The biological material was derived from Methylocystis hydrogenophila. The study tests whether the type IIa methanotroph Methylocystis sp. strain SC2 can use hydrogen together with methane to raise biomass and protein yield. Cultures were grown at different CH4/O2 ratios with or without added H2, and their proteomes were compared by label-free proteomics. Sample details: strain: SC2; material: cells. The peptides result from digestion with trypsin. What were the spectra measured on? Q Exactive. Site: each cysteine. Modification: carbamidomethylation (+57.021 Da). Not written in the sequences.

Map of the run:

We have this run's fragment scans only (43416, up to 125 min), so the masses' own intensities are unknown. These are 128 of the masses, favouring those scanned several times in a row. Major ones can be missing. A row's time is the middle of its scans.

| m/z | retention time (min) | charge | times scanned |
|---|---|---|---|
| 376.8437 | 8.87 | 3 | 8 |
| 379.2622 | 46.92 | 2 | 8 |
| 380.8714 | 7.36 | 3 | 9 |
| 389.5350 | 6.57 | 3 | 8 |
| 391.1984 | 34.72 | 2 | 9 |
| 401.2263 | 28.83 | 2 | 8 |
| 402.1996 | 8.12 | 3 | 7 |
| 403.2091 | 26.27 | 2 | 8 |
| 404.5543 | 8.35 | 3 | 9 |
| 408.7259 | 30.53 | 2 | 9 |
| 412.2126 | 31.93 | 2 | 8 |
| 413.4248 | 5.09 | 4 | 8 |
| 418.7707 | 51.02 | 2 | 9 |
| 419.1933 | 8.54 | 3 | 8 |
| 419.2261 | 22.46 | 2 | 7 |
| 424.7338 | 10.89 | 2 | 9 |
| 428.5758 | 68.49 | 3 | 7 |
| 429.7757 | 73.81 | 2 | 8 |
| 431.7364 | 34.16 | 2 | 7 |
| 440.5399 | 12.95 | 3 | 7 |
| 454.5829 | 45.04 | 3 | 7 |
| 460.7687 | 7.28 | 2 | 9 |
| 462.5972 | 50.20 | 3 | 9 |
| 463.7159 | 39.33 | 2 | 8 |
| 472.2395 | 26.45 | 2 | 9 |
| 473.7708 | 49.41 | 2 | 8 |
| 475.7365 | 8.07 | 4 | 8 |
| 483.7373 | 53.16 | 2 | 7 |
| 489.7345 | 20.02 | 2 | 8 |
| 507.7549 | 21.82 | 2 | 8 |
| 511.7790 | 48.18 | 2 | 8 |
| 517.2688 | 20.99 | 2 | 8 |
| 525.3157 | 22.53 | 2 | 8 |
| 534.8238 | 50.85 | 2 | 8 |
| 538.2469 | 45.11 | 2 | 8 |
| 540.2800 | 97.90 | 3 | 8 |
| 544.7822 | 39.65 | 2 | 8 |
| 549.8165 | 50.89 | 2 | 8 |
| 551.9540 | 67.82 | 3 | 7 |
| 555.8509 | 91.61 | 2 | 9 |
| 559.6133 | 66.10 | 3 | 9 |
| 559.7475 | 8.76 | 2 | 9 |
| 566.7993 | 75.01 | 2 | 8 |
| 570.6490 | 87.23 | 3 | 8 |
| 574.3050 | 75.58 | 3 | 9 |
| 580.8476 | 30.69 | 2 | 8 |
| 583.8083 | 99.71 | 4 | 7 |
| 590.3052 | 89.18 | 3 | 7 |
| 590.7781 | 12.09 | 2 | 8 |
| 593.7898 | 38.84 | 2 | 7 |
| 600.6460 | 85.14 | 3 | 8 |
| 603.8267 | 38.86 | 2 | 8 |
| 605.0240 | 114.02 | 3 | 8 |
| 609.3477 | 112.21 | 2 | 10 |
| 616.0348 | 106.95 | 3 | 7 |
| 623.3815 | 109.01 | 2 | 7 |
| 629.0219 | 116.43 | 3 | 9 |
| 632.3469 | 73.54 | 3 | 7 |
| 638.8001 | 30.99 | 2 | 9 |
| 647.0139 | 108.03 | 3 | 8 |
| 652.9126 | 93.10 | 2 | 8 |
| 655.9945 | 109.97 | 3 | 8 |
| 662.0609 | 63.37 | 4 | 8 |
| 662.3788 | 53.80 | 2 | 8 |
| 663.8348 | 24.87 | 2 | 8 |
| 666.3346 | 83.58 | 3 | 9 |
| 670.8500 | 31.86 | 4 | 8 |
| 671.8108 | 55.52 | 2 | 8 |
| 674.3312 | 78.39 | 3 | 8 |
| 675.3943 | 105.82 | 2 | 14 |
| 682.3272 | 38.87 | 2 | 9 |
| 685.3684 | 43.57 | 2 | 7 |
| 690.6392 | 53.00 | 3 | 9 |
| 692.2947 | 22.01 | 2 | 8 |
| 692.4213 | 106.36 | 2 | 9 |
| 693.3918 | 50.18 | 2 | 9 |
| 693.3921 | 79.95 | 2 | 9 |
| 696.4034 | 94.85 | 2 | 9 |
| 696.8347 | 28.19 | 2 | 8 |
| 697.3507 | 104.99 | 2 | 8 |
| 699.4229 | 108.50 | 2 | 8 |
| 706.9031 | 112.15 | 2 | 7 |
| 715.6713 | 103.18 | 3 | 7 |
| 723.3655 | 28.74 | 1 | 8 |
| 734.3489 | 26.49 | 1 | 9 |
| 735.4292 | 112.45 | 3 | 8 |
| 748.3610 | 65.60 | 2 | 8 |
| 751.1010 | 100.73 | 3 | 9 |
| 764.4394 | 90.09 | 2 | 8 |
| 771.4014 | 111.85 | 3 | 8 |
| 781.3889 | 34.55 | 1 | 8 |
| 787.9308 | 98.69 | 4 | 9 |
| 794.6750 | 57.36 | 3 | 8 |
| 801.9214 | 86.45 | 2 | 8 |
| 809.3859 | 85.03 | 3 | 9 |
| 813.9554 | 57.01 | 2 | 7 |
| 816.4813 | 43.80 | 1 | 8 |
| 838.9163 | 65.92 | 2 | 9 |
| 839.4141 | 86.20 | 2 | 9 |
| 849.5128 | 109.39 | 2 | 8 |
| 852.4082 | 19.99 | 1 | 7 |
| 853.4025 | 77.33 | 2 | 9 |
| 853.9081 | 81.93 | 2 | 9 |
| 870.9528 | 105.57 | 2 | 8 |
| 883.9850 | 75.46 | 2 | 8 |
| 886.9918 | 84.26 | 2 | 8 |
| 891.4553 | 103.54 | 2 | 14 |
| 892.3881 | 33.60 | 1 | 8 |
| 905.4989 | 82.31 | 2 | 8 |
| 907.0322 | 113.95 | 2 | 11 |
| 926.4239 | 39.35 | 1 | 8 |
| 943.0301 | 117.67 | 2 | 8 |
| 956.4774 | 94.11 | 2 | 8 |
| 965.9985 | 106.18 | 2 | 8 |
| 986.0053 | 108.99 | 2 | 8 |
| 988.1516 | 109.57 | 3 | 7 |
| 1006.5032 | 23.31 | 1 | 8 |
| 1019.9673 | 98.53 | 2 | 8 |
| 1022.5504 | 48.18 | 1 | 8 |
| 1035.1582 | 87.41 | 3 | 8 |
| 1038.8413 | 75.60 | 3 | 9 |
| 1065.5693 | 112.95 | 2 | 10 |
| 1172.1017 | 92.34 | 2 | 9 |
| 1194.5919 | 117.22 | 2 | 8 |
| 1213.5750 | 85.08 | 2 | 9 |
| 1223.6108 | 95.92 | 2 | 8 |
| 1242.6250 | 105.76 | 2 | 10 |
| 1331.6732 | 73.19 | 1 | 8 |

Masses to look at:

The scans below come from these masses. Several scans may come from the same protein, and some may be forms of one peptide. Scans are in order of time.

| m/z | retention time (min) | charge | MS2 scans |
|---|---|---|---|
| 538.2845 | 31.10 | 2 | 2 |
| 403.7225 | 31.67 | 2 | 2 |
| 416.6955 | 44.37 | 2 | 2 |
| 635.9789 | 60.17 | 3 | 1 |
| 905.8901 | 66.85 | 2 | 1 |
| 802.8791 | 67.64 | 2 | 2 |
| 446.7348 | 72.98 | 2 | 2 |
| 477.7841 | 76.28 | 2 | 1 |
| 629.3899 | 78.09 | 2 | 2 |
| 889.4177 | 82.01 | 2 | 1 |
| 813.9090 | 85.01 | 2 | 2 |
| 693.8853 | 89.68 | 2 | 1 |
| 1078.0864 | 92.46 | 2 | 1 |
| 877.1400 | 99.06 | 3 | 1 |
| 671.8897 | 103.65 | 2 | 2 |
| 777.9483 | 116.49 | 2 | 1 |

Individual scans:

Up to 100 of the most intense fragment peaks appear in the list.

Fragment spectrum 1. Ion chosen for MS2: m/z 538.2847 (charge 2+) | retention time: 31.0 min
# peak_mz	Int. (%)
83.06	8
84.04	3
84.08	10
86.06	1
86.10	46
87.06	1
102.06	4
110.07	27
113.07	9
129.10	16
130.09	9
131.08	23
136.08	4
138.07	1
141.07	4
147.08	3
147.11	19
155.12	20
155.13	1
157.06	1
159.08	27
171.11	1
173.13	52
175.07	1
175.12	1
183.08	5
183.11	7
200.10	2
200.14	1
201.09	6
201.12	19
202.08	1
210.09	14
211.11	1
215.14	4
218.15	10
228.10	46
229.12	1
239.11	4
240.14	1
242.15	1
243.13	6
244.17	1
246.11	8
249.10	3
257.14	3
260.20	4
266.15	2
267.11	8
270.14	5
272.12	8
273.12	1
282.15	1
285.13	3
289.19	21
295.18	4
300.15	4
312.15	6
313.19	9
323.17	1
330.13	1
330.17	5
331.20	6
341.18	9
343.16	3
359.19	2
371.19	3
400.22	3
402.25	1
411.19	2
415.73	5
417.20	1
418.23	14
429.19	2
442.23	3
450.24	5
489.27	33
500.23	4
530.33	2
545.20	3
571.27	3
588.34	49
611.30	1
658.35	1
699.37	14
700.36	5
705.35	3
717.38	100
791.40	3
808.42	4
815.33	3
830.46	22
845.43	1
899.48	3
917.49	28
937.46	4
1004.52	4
ID: no reliable match

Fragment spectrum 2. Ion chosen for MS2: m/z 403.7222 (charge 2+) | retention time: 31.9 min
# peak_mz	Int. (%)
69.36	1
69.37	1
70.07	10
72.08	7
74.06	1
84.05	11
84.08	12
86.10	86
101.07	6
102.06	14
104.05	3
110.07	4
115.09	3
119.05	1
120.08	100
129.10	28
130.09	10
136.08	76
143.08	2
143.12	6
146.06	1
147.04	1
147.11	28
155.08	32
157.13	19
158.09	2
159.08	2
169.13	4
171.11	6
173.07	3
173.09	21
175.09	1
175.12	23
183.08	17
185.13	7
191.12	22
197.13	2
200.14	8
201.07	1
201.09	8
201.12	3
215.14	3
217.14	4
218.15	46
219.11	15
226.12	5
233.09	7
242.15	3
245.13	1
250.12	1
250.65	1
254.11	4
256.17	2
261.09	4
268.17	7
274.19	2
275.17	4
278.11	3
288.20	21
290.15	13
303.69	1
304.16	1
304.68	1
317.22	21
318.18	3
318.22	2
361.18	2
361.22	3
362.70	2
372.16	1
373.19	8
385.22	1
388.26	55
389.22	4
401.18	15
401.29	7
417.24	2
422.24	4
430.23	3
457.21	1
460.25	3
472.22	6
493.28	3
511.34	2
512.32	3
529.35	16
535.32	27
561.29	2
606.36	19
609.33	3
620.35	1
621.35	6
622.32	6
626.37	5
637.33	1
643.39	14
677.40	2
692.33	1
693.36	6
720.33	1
ID: EAAFAVAK
Certainty: 0.99
From: Dihydrolipoyl dehydrogenase (F7D13_04260, A0ABX6EES5, Methylocystis rosea)
Peak labels:
mz,ion
72.08,imm(V)
84.05,imm(E-H2O)
84.08,imm(K-NH3)
102.06,a1
115.09,int AA-CO
120.08,imm(F)
129.10,y1-H2O
130.09,y1-NH3
143.08,int AA
143.12,int AV-CO
147.11,y1
171.11,int AV
173.09,a2
183.08,b2-H2O
191.12,int AF-CO
200.14,y2-H2O
201.09,b2
201.12,y2-NH3
218.15,y2
219.11,int AF
242.15,int AVA
254.11,b3-H2O
268.17,y5^2
290.15,int AAF
303.69,y6^2
317.22,y3
318.18,int FAV
361.18,int AAFA
388.26,y4
389.22,int AFAV
401.18,b4-H2O
472.22,b5-H2O
535.32,y5
606.36,y6
677.40,y7
Likely co-fragmented peptide: LAEAFGAK, 2+, precursor 403.72. Ions: b2 185.13, y3 275.17, y4 422.24, y5 493.28, y6 622.32, y7 693.36

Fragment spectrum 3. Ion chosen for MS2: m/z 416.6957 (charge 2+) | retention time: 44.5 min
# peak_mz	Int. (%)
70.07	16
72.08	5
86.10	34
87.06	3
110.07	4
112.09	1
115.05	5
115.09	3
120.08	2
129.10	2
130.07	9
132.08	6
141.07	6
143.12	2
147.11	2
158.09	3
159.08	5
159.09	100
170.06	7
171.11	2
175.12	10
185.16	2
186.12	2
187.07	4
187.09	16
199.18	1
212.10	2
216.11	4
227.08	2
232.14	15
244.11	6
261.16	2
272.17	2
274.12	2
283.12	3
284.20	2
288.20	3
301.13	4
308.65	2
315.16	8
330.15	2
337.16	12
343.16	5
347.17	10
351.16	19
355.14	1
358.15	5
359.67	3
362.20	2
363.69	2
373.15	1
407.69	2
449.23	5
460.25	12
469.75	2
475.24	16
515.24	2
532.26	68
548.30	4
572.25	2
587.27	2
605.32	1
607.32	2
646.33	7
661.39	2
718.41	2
ID: no reliable match

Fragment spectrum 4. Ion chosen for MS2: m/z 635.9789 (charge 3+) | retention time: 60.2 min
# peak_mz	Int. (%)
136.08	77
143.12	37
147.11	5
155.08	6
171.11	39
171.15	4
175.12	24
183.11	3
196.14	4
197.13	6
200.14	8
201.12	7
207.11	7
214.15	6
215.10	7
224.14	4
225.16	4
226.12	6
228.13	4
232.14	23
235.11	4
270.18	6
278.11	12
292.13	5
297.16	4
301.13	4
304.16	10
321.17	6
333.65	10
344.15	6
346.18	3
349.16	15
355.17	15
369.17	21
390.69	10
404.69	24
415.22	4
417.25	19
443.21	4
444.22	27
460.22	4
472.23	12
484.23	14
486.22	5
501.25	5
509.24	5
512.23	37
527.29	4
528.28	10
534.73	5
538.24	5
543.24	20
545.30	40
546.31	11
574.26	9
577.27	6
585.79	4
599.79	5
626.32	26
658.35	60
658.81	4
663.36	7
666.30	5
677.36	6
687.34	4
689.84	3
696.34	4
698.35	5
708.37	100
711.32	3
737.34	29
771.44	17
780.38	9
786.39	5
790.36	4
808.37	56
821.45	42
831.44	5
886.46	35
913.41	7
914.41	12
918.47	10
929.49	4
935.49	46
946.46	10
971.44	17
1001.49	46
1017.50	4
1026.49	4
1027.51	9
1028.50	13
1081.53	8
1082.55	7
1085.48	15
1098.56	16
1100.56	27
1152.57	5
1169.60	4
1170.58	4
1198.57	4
ID: PGGHYPGAAYNLYQIER
Certainty: 0.99
From: Metallophosphoesterase (EHO51_07360, A0A3G8M628, Methylocystis rosea)
Peak labels:
mz,ion
136.08,imm(Y)
155.08,b2
175.12,y1
200.14,int NL-CO
207.11,int AY-CO
226.12,int PGA
228.13,int NL
235.11,int AY
278.11,int YN
292.13,int YQ
297.16,int PGAA
301.13,int HY
304.16,y2
321.17,a4
333.65,b7^2
346.18,y5-NH3^2
349.16,b4
369.17,b8^2
404.69,b9^2
417.25,y3
460.22,int PGAAY
484.23,a5
486.22,b10^2
512.23,b5
527.29,y4-H2O
528.28,y4-NH3
534.73,b11-NH3^2
543.24,b11^2
545.30,y4
574.26,int PGAAYN
599.79,b12^2
666.30,b7
708.37,y5
737.34,b8
780.38,a9
790.36,b9-H2O
808.37,b9
821.45,y6
918.47,y7-NH3
935.49,y7
971.44,b10
1081.53,y8-NH3
1085.48,b11
1098.56,y8
1152.57,y9-NH3
1169.60,y9
1198.57,b12

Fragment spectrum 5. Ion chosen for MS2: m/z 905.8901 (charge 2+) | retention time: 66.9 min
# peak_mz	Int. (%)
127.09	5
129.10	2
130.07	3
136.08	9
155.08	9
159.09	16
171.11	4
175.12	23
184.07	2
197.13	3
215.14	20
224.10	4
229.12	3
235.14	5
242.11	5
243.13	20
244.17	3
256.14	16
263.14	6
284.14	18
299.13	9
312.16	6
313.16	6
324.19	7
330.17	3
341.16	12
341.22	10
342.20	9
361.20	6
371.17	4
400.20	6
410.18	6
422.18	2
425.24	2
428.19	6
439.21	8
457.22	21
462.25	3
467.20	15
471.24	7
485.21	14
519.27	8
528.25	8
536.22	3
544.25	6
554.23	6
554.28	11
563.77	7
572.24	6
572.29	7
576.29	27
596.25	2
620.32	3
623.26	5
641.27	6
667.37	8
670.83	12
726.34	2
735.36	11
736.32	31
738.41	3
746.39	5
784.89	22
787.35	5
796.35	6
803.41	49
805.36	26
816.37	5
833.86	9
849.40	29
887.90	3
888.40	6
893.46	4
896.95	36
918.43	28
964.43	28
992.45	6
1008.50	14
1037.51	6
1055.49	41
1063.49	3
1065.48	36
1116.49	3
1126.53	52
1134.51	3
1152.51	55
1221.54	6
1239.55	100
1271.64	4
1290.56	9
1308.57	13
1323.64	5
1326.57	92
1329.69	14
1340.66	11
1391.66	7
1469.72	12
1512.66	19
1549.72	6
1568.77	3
ID: GSGPWSSSTDLCGGTWR
Certainty: 0.99
From: Alkaline proteinase inhibitor/ Outer membrane lipoprotein Omp19 domain-containing protein (F7D13_14120, A0ABX6EK54, Methylocystis rosea)
Peak labels:
mz,ion
127.09,int GP-CO
155.08,int GP
159.09,imm(W)
175.12,y1
184.07,b3-H2O
224.10,int SGP-H2O
229.12,int DL
242.11,int SGP
256.14,int PW-CO
284.14,int PW
299.13,b4
312.16,int TDL-H2O
330.17,int TDL
341.16,int GPW
361.20,y2
428.19,int SGPW
457.22,a5
462.25,y3
467.20,b5-H2O
485.21,b5
519.27,y4
544.25,a6
572.24,b6
576.29,y5
641.27,b7-H2O
736.32,y6
796.35,y14-H2O^2
805.36,y14^2
833.86,y15^2
849.40,y7
964.43,y8
1065.48,y9
1134.51,y10-H2O
1152.51,y10
1221.54,y11-H2O
1239.55,y11
1308.57,y12-H2O
1326.57,y12
1512.66,y13
Likely co-fragmented peptide: EIVETIAHDGPMTLER, 2+, precursor 905.95. Ions: b2 243.13, b3 342.20, b4 471.24, b5 572.29, y7 803.41, y8 918.43, b9 1008.50, y9 1055.49, y10 1126.53, y12 1340.66, y14 1568.77

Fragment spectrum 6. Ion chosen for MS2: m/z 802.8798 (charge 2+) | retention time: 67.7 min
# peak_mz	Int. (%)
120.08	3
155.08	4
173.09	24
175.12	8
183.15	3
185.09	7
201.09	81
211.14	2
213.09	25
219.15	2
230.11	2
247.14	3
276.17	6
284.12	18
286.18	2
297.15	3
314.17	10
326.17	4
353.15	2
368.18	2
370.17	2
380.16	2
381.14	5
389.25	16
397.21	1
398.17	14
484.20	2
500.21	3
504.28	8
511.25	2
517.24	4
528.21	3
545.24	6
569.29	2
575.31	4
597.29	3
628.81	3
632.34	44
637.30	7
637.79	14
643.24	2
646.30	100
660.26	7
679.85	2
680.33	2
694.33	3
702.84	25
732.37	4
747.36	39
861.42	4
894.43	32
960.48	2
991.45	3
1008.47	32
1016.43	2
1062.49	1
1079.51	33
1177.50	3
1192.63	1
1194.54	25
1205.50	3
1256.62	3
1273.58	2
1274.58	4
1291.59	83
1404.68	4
ID: AELPDANFDGADLTR
Certainty: 0.99
From: Pentapeptide repeat-containing protein (F7D13_08130, A0ABX6EH96, Methylocystis rosea)
Peak labels:
mz,ion
120.08,imm(F)
173.09,a2
175.12,y1
183.15,int LP-CO
185.09,int PD-CO
201.09,b2
211.14,int LP
213.09,int PD
276.17,y2
284.12,int PDA
286.18,a3
314.17,b3
326.17,int LPD
389.25,y3
397.21,int LPDA
398.17,int PDAN
504.28,y4
545.24,int PDANF
575.31,y5
632.34,y6
637.30,y12-H2O^2
637.79,y12-NH3^2
646.30,y12^2
660.26,int PDANFD
694.33,y13-NH3^2
702.84,y13^2
747.36,y7
894.43,y8
991.45,y9-NH3
1008.47,y9
1062.49,y10-NH3
1079.51,y10
1177.50,y11-NH3
1194.54,y11
1273.58,y12-H2O
1291.59,y12
1404.68,y13

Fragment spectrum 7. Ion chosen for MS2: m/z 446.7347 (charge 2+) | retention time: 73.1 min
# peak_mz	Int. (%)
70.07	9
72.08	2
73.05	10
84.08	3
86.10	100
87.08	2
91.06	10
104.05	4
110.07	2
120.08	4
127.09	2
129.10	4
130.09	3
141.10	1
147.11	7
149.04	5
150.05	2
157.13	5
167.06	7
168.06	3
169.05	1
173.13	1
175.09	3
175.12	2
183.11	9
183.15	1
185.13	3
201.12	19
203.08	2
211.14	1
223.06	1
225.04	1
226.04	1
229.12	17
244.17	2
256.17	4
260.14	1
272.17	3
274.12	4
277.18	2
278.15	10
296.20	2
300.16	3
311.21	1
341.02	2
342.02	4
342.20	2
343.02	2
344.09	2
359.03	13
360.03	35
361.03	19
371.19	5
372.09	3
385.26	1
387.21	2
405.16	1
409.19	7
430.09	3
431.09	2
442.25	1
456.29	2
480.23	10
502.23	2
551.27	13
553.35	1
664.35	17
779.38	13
ID: LDLAAMMK
Certainty: 0.99
From: Dihydrolipoyl dehydrogenase (F7D13_04260, A0ABX6EES5, Methylocystis rosea)
Peak labels:
mz,ion
84.08,imm(K-NH3)
86.10,imm(L/I)
104.05,imm(M)
129.10,y1-H2O
130.09,y1-NH3
147.11,y1
157.13,int LA-CO
175.09,int AM-CO
185.13,int LA
201.12,a2
203.08,int AM
229.12,b2
256.17,int LAA
260.14,y2-H2O
274.12,int AAM
278.15,y2
300.16,int DLA
342.20,b3
371.19,int DLAA
387.21,int LAAM
405.16,int AAMM
409.19,y3
480.23,y4
551.27,y5
664.35,y6
779.38,y7

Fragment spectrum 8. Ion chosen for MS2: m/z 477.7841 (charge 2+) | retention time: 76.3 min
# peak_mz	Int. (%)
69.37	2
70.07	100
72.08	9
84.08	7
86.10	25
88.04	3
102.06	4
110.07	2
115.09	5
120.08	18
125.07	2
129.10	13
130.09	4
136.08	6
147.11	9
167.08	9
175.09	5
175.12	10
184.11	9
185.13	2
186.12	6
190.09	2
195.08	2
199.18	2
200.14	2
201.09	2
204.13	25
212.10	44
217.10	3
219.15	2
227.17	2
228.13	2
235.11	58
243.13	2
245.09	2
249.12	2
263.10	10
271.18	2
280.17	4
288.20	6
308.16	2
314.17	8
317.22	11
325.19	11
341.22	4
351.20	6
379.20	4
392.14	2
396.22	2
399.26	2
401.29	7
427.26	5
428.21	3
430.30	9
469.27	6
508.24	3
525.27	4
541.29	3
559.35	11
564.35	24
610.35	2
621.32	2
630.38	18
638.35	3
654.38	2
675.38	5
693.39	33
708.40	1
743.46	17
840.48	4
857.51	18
ID: PNLAELLGK
Certainty: 0.99
From: Metallophosphoesterase (EHO51_07360, A0A3G8M628, Methylocystis rosea)
Peak labels:
mz,ion
70.07,imm(P)
84.08,imm(K-NH3)
86.10,imm(L/I)
102.06,imm(E)
129.10,y1-H2O
130.09,y1-NH3
147.11,y1
184.11,a2
185.13,int LA
186.12,y2-H2O
195.08,b2-NH3
199.18,int LL-CO
200.14,int NL-CO
201.09,int AE
204.13,y2
212.10,b2
227.17,int LL
228.13,int NL
243.13,int EL
308.16,b3-NH3
314.17,int LAE
317.22,y3
325.19,b3
379.20,b4-NH3
396.22,b4
427.26,int LAEL
428.21,int NLAE
430.30,y4
469.27,precursor-NH3^2
508.24,b5-NH3
525.27,b5
559.35,y5
610.35,a6
621.32,b6-NH3
630.38,y6
638.35,b6
743.46,y7
840.48,y8-NH3
857.51,y8

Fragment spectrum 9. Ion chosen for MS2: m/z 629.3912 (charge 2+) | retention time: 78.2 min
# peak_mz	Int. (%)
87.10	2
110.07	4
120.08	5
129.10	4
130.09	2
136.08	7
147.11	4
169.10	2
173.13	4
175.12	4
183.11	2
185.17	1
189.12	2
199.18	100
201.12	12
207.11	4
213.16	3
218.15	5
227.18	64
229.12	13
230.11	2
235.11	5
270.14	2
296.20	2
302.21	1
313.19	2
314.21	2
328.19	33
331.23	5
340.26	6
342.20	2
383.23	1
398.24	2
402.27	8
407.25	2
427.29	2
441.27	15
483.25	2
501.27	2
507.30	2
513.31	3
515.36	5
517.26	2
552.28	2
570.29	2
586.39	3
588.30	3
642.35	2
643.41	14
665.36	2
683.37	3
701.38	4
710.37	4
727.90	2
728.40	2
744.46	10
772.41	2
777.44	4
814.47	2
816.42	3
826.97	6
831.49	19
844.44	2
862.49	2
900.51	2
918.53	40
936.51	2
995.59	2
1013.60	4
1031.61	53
ID: LILSSTGALALAK
Certainty: 0.99
From: Dihydrolipoyl dehydrogenase (F7D13_04260, A0ABX6EES5, Methylocystis rosea)
Peak labels:
mz,ion
129.10,y1-H2O
130.09,y1-NH3
147.11,y1
199.18,a2
201.12,y2-NH3
218.15,y2
227.18,b2
230.11,int TGA
313.19,int GALA
314.21,y3-NH3
331.23,y3
340.26,b3
402.27,y4
407.25,y9-H2O^2
427.29,b4
507.30,y11-H2O^2
515.36,y5
586.39,y6
643.41,y7
744.46,y8
814.47,y9-NH3
831.49,y9
900.51,y10-H2O
918.53,y10
1013.60,y11-H2O
1031.61,y11

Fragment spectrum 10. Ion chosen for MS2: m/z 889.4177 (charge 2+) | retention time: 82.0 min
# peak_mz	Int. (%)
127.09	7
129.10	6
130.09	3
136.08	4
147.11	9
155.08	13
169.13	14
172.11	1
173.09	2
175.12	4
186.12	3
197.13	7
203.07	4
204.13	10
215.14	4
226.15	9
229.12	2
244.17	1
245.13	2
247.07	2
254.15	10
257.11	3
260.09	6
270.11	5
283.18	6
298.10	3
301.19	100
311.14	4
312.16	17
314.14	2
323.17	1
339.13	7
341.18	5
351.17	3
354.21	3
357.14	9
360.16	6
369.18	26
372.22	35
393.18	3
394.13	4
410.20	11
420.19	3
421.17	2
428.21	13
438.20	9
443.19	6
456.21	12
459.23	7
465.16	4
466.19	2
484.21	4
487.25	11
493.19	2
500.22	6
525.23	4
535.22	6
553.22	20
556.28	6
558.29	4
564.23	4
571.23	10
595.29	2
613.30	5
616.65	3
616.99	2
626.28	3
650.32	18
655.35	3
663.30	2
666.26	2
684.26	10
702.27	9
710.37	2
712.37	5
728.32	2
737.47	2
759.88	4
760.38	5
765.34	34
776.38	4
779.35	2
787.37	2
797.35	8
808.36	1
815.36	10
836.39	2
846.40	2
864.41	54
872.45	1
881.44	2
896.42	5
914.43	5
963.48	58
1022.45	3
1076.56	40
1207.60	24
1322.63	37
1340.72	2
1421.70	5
ID: SDGPVDMLVVDYDAPGK
Certainty: 0.99
From: Hsp33 family molecular chaperone (F7D13_10190, A0ABX6EIA1, Methylocystis rosea)
Peak labels:
mz,ion
127.09,int GP-CO
129.10,y1-H2O
130.09,y1-NH3
136.08,imm(Y)
147.11,y1
155.08,int GP
169.13,int PV-CO
186.12,y2-H2O
197.13,int PV
203.07,b2
204.13,y2
245.13,int ML
247.07,int DM
254.15,int GPV
260.09,b3
270.11,int DGP
283.18,y3-H2O
301.19,y3
312.16,int PVD
339.13,b4-H2O
354.21,y4-H2O
357.14,b4
360.16,int DML
369.18,int DGPV
372.22,y4
394.13,int DYD
428.21,a5
438.20,b5-H2O
443.19,int PVDM
456.21,b5
459.23,int VDML
465.16,int DYDA
487.25,y5
493.19,int VDYD
553.22,b6-H2O
556.28,int PVDML
571.23,b6
650.32,y6
655.35,int PVDMLV
684.26,b7-H2O
702.27,b7
759.88,y14^2
760.38,y14^2 M+1
765.34,y7
797.35,b8-H2O
815.36,b8
846.40,y8-H2O
864.41,y8
896.42,b9-H2O
914.43,b9
963.48,y9
1076.56,y10
1207.60,y11
1322.63,y12
1421.70,y13

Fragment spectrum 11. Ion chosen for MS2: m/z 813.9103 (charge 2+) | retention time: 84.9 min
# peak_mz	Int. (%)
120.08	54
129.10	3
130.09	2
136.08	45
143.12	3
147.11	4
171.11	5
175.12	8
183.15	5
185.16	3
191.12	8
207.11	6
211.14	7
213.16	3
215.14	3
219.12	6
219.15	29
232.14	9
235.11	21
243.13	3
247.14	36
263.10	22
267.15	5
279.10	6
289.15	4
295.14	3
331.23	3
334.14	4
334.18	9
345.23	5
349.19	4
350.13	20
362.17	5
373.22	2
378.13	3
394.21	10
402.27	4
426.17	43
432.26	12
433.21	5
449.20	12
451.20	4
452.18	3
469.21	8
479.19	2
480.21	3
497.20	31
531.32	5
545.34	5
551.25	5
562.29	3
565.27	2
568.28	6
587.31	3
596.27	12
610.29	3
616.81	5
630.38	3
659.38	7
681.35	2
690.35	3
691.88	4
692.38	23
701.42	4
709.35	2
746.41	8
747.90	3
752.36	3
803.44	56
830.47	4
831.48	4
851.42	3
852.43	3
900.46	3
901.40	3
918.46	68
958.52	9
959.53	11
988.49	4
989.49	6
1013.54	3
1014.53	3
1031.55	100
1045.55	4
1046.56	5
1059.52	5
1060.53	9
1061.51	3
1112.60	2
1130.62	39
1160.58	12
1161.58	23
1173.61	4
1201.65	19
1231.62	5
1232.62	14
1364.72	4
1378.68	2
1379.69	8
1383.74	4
ID: FDYAVLDGSNLSLGR
Certainty: 0.99
From: Pentapeptide repeat-containing protein (F7D13_08130, A0ABX6EH96, Methylocystis rosea)
Peak labels:
mz,ion
120.08,imm(F)
136.08,imm(Y)
143.12,int AV-CO
171.11,int AV
175.12,y1
185.16,int VL-CO
213.16,int VL
232.14,y2
235.11,a2
263.10,b2
279.10,int DY
334.18,int YAV
345.23,y3
350.13,int DYA
426.17,b3
432.26,y4
449.20,int DYAV
469.21,a4
479.19,b4-H2O
497.20,b4
545.34,y5
568.28,a5
596.27,b5
659.38,y6
709.35,b6
746.41,y7
803.44,y8
900.46,y9-H2O
918.46,y9
1013.54,y10-H2O
1031.55,y10
1112.60,y11-H2O
1130.62,y11
1201.65,y12
1364.72,y13

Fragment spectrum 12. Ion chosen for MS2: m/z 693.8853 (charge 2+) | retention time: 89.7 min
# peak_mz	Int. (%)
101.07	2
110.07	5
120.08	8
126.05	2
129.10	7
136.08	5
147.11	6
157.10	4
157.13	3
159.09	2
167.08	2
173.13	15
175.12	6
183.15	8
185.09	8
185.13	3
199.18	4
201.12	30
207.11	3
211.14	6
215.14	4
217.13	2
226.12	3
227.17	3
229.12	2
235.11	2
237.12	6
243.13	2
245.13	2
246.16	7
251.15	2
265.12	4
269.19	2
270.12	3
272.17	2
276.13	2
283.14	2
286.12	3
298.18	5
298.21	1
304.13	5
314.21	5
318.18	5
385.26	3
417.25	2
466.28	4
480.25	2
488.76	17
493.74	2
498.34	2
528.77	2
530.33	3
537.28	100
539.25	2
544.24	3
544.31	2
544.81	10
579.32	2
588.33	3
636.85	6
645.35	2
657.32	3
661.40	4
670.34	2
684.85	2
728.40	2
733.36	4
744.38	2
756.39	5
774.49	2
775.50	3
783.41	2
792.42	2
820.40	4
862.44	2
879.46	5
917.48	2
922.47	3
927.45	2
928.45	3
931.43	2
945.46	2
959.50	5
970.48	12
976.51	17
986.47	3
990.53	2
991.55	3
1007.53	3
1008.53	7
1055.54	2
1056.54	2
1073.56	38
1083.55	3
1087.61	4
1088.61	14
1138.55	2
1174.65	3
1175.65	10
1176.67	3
ID: SLIPPSFDIVGNK
Certainty: 0.99
From: Alkaline proteinase inhibitor/ Outer membrane lipoprotein Omp19 domain-containing protein (F7D13_14120, A0ABX6EK54, Methylocystis rosea)
Peak labels:
mz,ion
120.08,imm(F)
129.10,y1-H2O
147.11,y1
157.10,int VG
167.08,int PS-H2O
173.13,a2
183.15,int IP-CO
185.09,int PS
199.18,int LI-CO
201.12,b2
207.11,int SF-CO
211.14,int IP
227.17,int LI
229.12,int DI
235.11,int SF
314.21,b3
318.18,y3
417.25,y4
480.25,y9-NH3^2
488.76,y9^2
528.77,y10-NH3^2
530.33,y5
537.28,y10^2
544.24,int PPSFD
645.35,y6
657.32,int PPSFDI
792.42,y7
862.44,y8-NH3
879.46,y8
976.51,y9
1056.54,y10-NH3
1073.56,y10

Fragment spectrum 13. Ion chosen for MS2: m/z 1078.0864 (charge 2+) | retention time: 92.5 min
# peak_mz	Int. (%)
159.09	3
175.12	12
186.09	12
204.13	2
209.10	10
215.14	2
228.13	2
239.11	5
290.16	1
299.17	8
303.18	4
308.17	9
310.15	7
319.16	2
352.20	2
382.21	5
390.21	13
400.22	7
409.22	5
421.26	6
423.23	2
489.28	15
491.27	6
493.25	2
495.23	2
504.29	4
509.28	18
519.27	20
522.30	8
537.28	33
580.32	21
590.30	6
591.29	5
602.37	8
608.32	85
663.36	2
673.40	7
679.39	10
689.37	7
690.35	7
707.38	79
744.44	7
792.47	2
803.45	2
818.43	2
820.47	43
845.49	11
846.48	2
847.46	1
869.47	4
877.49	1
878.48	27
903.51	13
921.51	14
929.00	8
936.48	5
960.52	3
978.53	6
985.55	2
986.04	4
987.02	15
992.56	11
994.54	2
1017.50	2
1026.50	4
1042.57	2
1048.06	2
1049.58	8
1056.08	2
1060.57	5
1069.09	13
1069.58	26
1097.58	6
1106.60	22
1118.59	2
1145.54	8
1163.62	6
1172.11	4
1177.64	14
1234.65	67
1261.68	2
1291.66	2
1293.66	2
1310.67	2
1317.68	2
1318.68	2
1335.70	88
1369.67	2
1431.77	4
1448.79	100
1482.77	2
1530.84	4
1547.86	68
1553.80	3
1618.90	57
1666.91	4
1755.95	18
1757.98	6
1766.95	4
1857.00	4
ID: ANLTHAVLTGANFTAAVVTGAR
Certainty: 0.99
From: Pentapeptide repeat-containing protein (F7D13_08130, A0ABX6EH96, Methylocystis rosea)
Peak labels:
mz,ion
175.12,y1
186.09,b2
209.10,int HA
215.14,int LT
228.13,int NL
239.11,int TH
299.17,b3
303.18,y3
308.17,int HAV
310.15,int THA
352.20,int LTH
382.21,b4-H2O
400.22,b4
409.22,int THAV
421.26,int HAVL
509.28,a5
519.27,b5-H2O
537.28,b5
580.32,y12-H2O^2
590.30,b6-H2O
591.29,b6-NH3
602.37,y6
608.32,b6
673.40,y7
679.39,a7
689.37,b7-H2O
690.35,b7-NH3
707.38,b7
744.44,y8
792.47,a8
803.45,b8-NH3
818.43,b17-NH3^2
820.47,b8
845.49,y9
869.47,y18-H2O^2
878.48,y18^2
903.51,b9-H2O
921.51,b9
929.00,y19^2
960.52,b10-H2O
978.53,b10
985.55,y20^2
986.04,y20^2 M+1
992.56,y10
1042.57,y21^2
1049.58,b11
1069.09,precursor-H2O^2
1069.58,precursor-NH3^2
1106.60,y11
1163.62,b12
1177.64,y12
1234.65,y13
1293.66,b13-NH3
1310.67,b13
1317.68,y14-H2O
1318.68,y14-NH3
1335.70,y14
1431.77,y15-NH3
1448.79,y15
1482.77,b15
1530.84,y16-NH3
1547.86,y16
1553.80,b16
1618.90,y17
1755.95,y18
1857.00,y19

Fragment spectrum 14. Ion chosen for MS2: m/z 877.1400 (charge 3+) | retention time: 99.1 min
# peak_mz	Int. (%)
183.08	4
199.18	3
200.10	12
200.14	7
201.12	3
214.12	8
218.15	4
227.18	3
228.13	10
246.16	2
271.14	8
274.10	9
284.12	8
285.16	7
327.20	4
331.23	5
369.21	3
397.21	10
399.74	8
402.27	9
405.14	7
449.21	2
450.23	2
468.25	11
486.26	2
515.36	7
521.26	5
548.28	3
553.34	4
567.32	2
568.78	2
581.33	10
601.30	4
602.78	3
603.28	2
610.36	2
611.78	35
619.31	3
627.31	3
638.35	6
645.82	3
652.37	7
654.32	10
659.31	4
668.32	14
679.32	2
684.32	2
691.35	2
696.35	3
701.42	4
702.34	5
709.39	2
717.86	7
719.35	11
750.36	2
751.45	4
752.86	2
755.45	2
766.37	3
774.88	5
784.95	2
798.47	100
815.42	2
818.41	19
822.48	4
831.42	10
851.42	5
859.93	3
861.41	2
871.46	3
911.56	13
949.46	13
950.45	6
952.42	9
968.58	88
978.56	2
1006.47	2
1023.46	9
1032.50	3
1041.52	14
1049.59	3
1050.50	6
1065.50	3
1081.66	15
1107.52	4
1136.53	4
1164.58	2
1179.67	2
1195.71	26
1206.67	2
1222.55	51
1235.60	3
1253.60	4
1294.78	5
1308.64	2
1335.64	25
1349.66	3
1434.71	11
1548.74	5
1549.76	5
ID: AQAPDHVVMTGDIVNIGLPGEIALAK
Certainty: 0.99
From: Metallophosphoesterase (EHO51_07360, A0A3G8M628, Methylocystis rosea)
Peak labels:
mz,ion
183.08,b2-NH3
200.10,b2
200.14,y2-H2O
201.12,y2-NH3
214.12,int VN
218.15,y2
228.13,int NI
271.14,b3
274.10,int TGD
284.12,int APD
285.16,int NIG
327.20,int IVN
331.23,y3
397.21,int LPGE
399.74,y8^2
402.27,y4
405.14,int MTGD
449.21,int PDHV
468.25,int PGEIA
515.36,y5
548.28,int PDHVV
581.33,int PGEIAL
611.78,b12^2
659.31,b13-H2O^2
668.32,b13^2
679.32,int PDHVVM
691.35,a7
701.42,y7
717.86,b14^2
719.35,b7
766.37,b15-NH3^2
774.88,b15^2
798.47,y8
818.41,b8
831.42,b16^2
851.42,b17-NH3^2
859.93,b17^2
871.46,precursor-NH3^3
911.56,y9
949.46,b9
968.58,y10
1032.50,b10-H2O
1050.50,b10
1081.66,y11
1107.52,b11
1195.71,y12
1222.55,b12
1294.78,y13
1335.64,b13
1434.71,b14
1548.74,b15

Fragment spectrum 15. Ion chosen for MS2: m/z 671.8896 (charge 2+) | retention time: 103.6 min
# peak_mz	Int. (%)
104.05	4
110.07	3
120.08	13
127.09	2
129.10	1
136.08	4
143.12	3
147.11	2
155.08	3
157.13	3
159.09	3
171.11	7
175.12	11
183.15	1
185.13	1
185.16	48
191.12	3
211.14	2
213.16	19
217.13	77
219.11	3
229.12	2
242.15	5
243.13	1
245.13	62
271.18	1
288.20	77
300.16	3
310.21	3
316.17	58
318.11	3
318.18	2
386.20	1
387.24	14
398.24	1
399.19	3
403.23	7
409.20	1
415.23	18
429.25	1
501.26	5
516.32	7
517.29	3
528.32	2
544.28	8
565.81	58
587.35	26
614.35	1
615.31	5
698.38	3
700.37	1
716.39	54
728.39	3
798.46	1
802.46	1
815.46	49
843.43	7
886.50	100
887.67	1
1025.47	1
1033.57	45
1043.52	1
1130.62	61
ID: VLPFAVEALDLR
Certainty: 0.99
From: Hsp33 family molecular chaperone (F7D13_10190, A0ABX6EIA1, Methylocystis rosea)
Peak labels:
mz,ion
120.08,imm(F)
143.12,int AV-CO
157.13,int AL-CO
171.11,int AV
175.12,y1
183.15,int LP-CO
185.13,int AL
185.16,a2
191.12,int FA-CO
211.14,int LP
213.16,b2
217.13,int PF-CO
219.11,int FA
229.12,int VE
245.13,int PF
271.18,y2-NH3
288.20,y2
300.16,int AVE
310.21,b3
316.17,int PFA
318.18,int FAV
386.20,y3-NH3
403.23,y3
415.23,int PFAV
429.25,int LPFA
516.32,y4
517.29,y9^2
528.32,b5
544.28,int PFAVE
565.81,y10^2
587.35,y5
615.31,int PFAVEA
716.39,y6
815.46,y7
886.50,y8
1033.57,y9
1130.62,y10

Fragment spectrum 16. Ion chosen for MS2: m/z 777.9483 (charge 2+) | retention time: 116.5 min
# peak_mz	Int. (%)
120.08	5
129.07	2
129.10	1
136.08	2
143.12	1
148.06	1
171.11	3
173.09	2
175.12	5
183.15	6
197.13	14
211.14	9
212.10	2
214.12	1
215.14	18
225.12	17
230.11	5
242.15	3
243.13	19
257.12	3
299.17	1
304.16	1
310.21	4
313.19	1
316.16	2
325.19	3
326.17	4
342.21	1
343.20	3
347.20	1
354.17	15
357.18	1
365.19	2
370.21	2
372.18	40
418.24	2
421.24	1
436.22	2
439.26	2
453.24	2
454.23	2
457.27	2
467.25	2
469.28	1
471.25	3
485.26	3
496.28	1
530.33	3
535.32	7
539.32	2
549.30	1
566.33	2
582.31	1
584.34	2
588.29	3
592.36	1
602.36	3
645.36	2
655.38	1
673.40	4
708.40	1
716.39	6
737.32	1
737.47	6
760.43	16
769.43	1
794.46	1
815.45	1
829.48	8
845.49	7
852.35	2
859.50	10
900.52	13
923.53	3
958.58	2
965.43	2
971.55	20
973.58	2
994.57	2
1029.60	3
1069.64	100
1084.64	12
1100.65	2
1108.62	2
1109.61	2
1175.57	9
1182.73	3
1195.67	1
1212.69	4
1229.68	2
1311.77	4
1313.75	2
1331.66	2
ID: LGATQLAALADLLER
Certainty: 0.99
From: Metallophosphoesterase (EHO51_07360, A0A3G8M628, Methylocystis rosea)
Peak labels:
mz,ion
143.12,a2
171.11,b2
175.12,y1
212.10,int GAT-H2O
230.11,int GAT
242.15,b3
304.16,y2
313.19,int QLA
325.19,b4-H2O
343.20,b4
453.24,b5-H2O
454.23,b5-NH3
471.25,b5
530.33,y4
566.33,b6-H2O
584.34,b6
645.36,y5
655.38,b7
708.40,b8-H2O
716.39,y6
769.43,precursor-NH3^2
829.48,y7
900.52,y8
971.55,y9
1084.64,y10
1195.67,y11-NH3
1212.69,y11
1313.75,y12

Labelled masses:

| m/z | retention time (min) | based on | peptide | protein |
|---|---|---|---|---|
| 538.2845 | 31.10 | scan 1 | unknown | - |
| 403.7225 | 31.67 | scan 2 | EAAFAVAK | Dihydrolipoyl dehydrogenase (A0ABX6EES5) |
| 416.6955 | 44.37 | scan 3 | unknown | - |
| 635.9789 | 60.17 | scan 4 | PGGHYPGAAYNLYQIER | Metallophosphoesterase (A0A3G8M628) |
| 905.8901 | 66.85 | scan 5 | GSGPWSSSTDLCGGTWR | Alkaline proteinase inhibitor/ Outer membrane lipoprotein Omp19 domain-containing protein (A0ABX6EK54) |
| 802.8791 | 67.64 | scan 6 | AELPDANFDGADLTR | Pentapeptide repeat-containing protein (A0ABX6EH96) |
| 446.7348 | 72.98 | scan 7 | LDLAAMMK | Dihydrolipoyl dehydrogenase (A0ABX6EES5) |
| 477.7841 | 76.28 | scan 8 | PNLAELLGK | Metallophosphoesterase (A0A3G8M628) |
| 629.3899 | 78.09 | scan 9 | LILSSTGALALAK | Dihydrolipoyl dehydrogenase (A0ABX6EES5) |
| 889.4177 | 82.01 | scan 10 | SDGPVDMLVVDYDAPGK | Hsp33 family molecular chaperone (A0ABX6EIA1) |
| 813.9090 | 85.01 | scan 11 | FDYAVLDGSNLSLGR | Pentapeptide repeat-containing protein (A0ABX6EH96) |
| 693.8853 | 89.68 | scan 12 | SLIPPSFDIVGNK | Alkaline proteinase inhibitor/ Outer membrane lipoprotein Omp19 domain-containing protein (A0ABX6EK54) |
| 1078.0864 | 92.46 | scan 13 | ANLTHAVLTGANFTAAVVTGAR | Pentapeptide repeat-containing protein (A0ABX6EH96) |
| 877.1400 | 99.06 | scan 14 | AQAPDHVVMTGDIVNIGLPGEIALAK | Metallophosphoesterase (A0A3G8M628) |
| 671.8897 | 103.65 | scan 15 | VLPFAVEALDLR | Hsp33 family molecular chaperone (A0ABX6EIA1) |
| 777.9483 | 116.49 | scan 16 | LGATQLAALADLLER | Metallophosphoesterase (A0A3G8M628) |

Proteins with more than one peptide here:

- Scans 2, 7 and 9: 3 peptides of Dihydrolipoyl dehydrogenase (F7D13_04260, A0ABX6EES5, Methylocystis rosea). These scans cover residues 78-85, 164-176 and 462-469 of its 474 residues.
- Scans 4, 8, 14 and 16: 4 peptides of Metallophosphoesterase (EHO51_07360, A0A3G8M628, Methylocystis rosea). These scans cover residues 19-27, 57-82, 158-172 and 249-265 of its 293 residues.
- Scans 5 and 12: 2 peptides of Alkaline proteinase inhibitor/ Outer membrane lipoprotein Omp19 domain-containing protein (F7D13_14120, A0ABX6EK54, Methylocystis rosea). These scans cover residues 59-71 and 115-131 of its 140 residues.
- Scans 6, 11 and 13: 3 peptides of Pentapeptide repeat-containing protein (F7D13_08130, A0ABX6EH96, Methylocystis rosea). These scans cover residues 166-217 of its 217 residues.
- Scans 10 and 15: 2 peptides of Hsp33 family molecular chaperone (F7D13_10190, A0ABX6EIA1, Methylocystis rosea). These scans cover residues 22-33 and 86-102 of its 323 residues.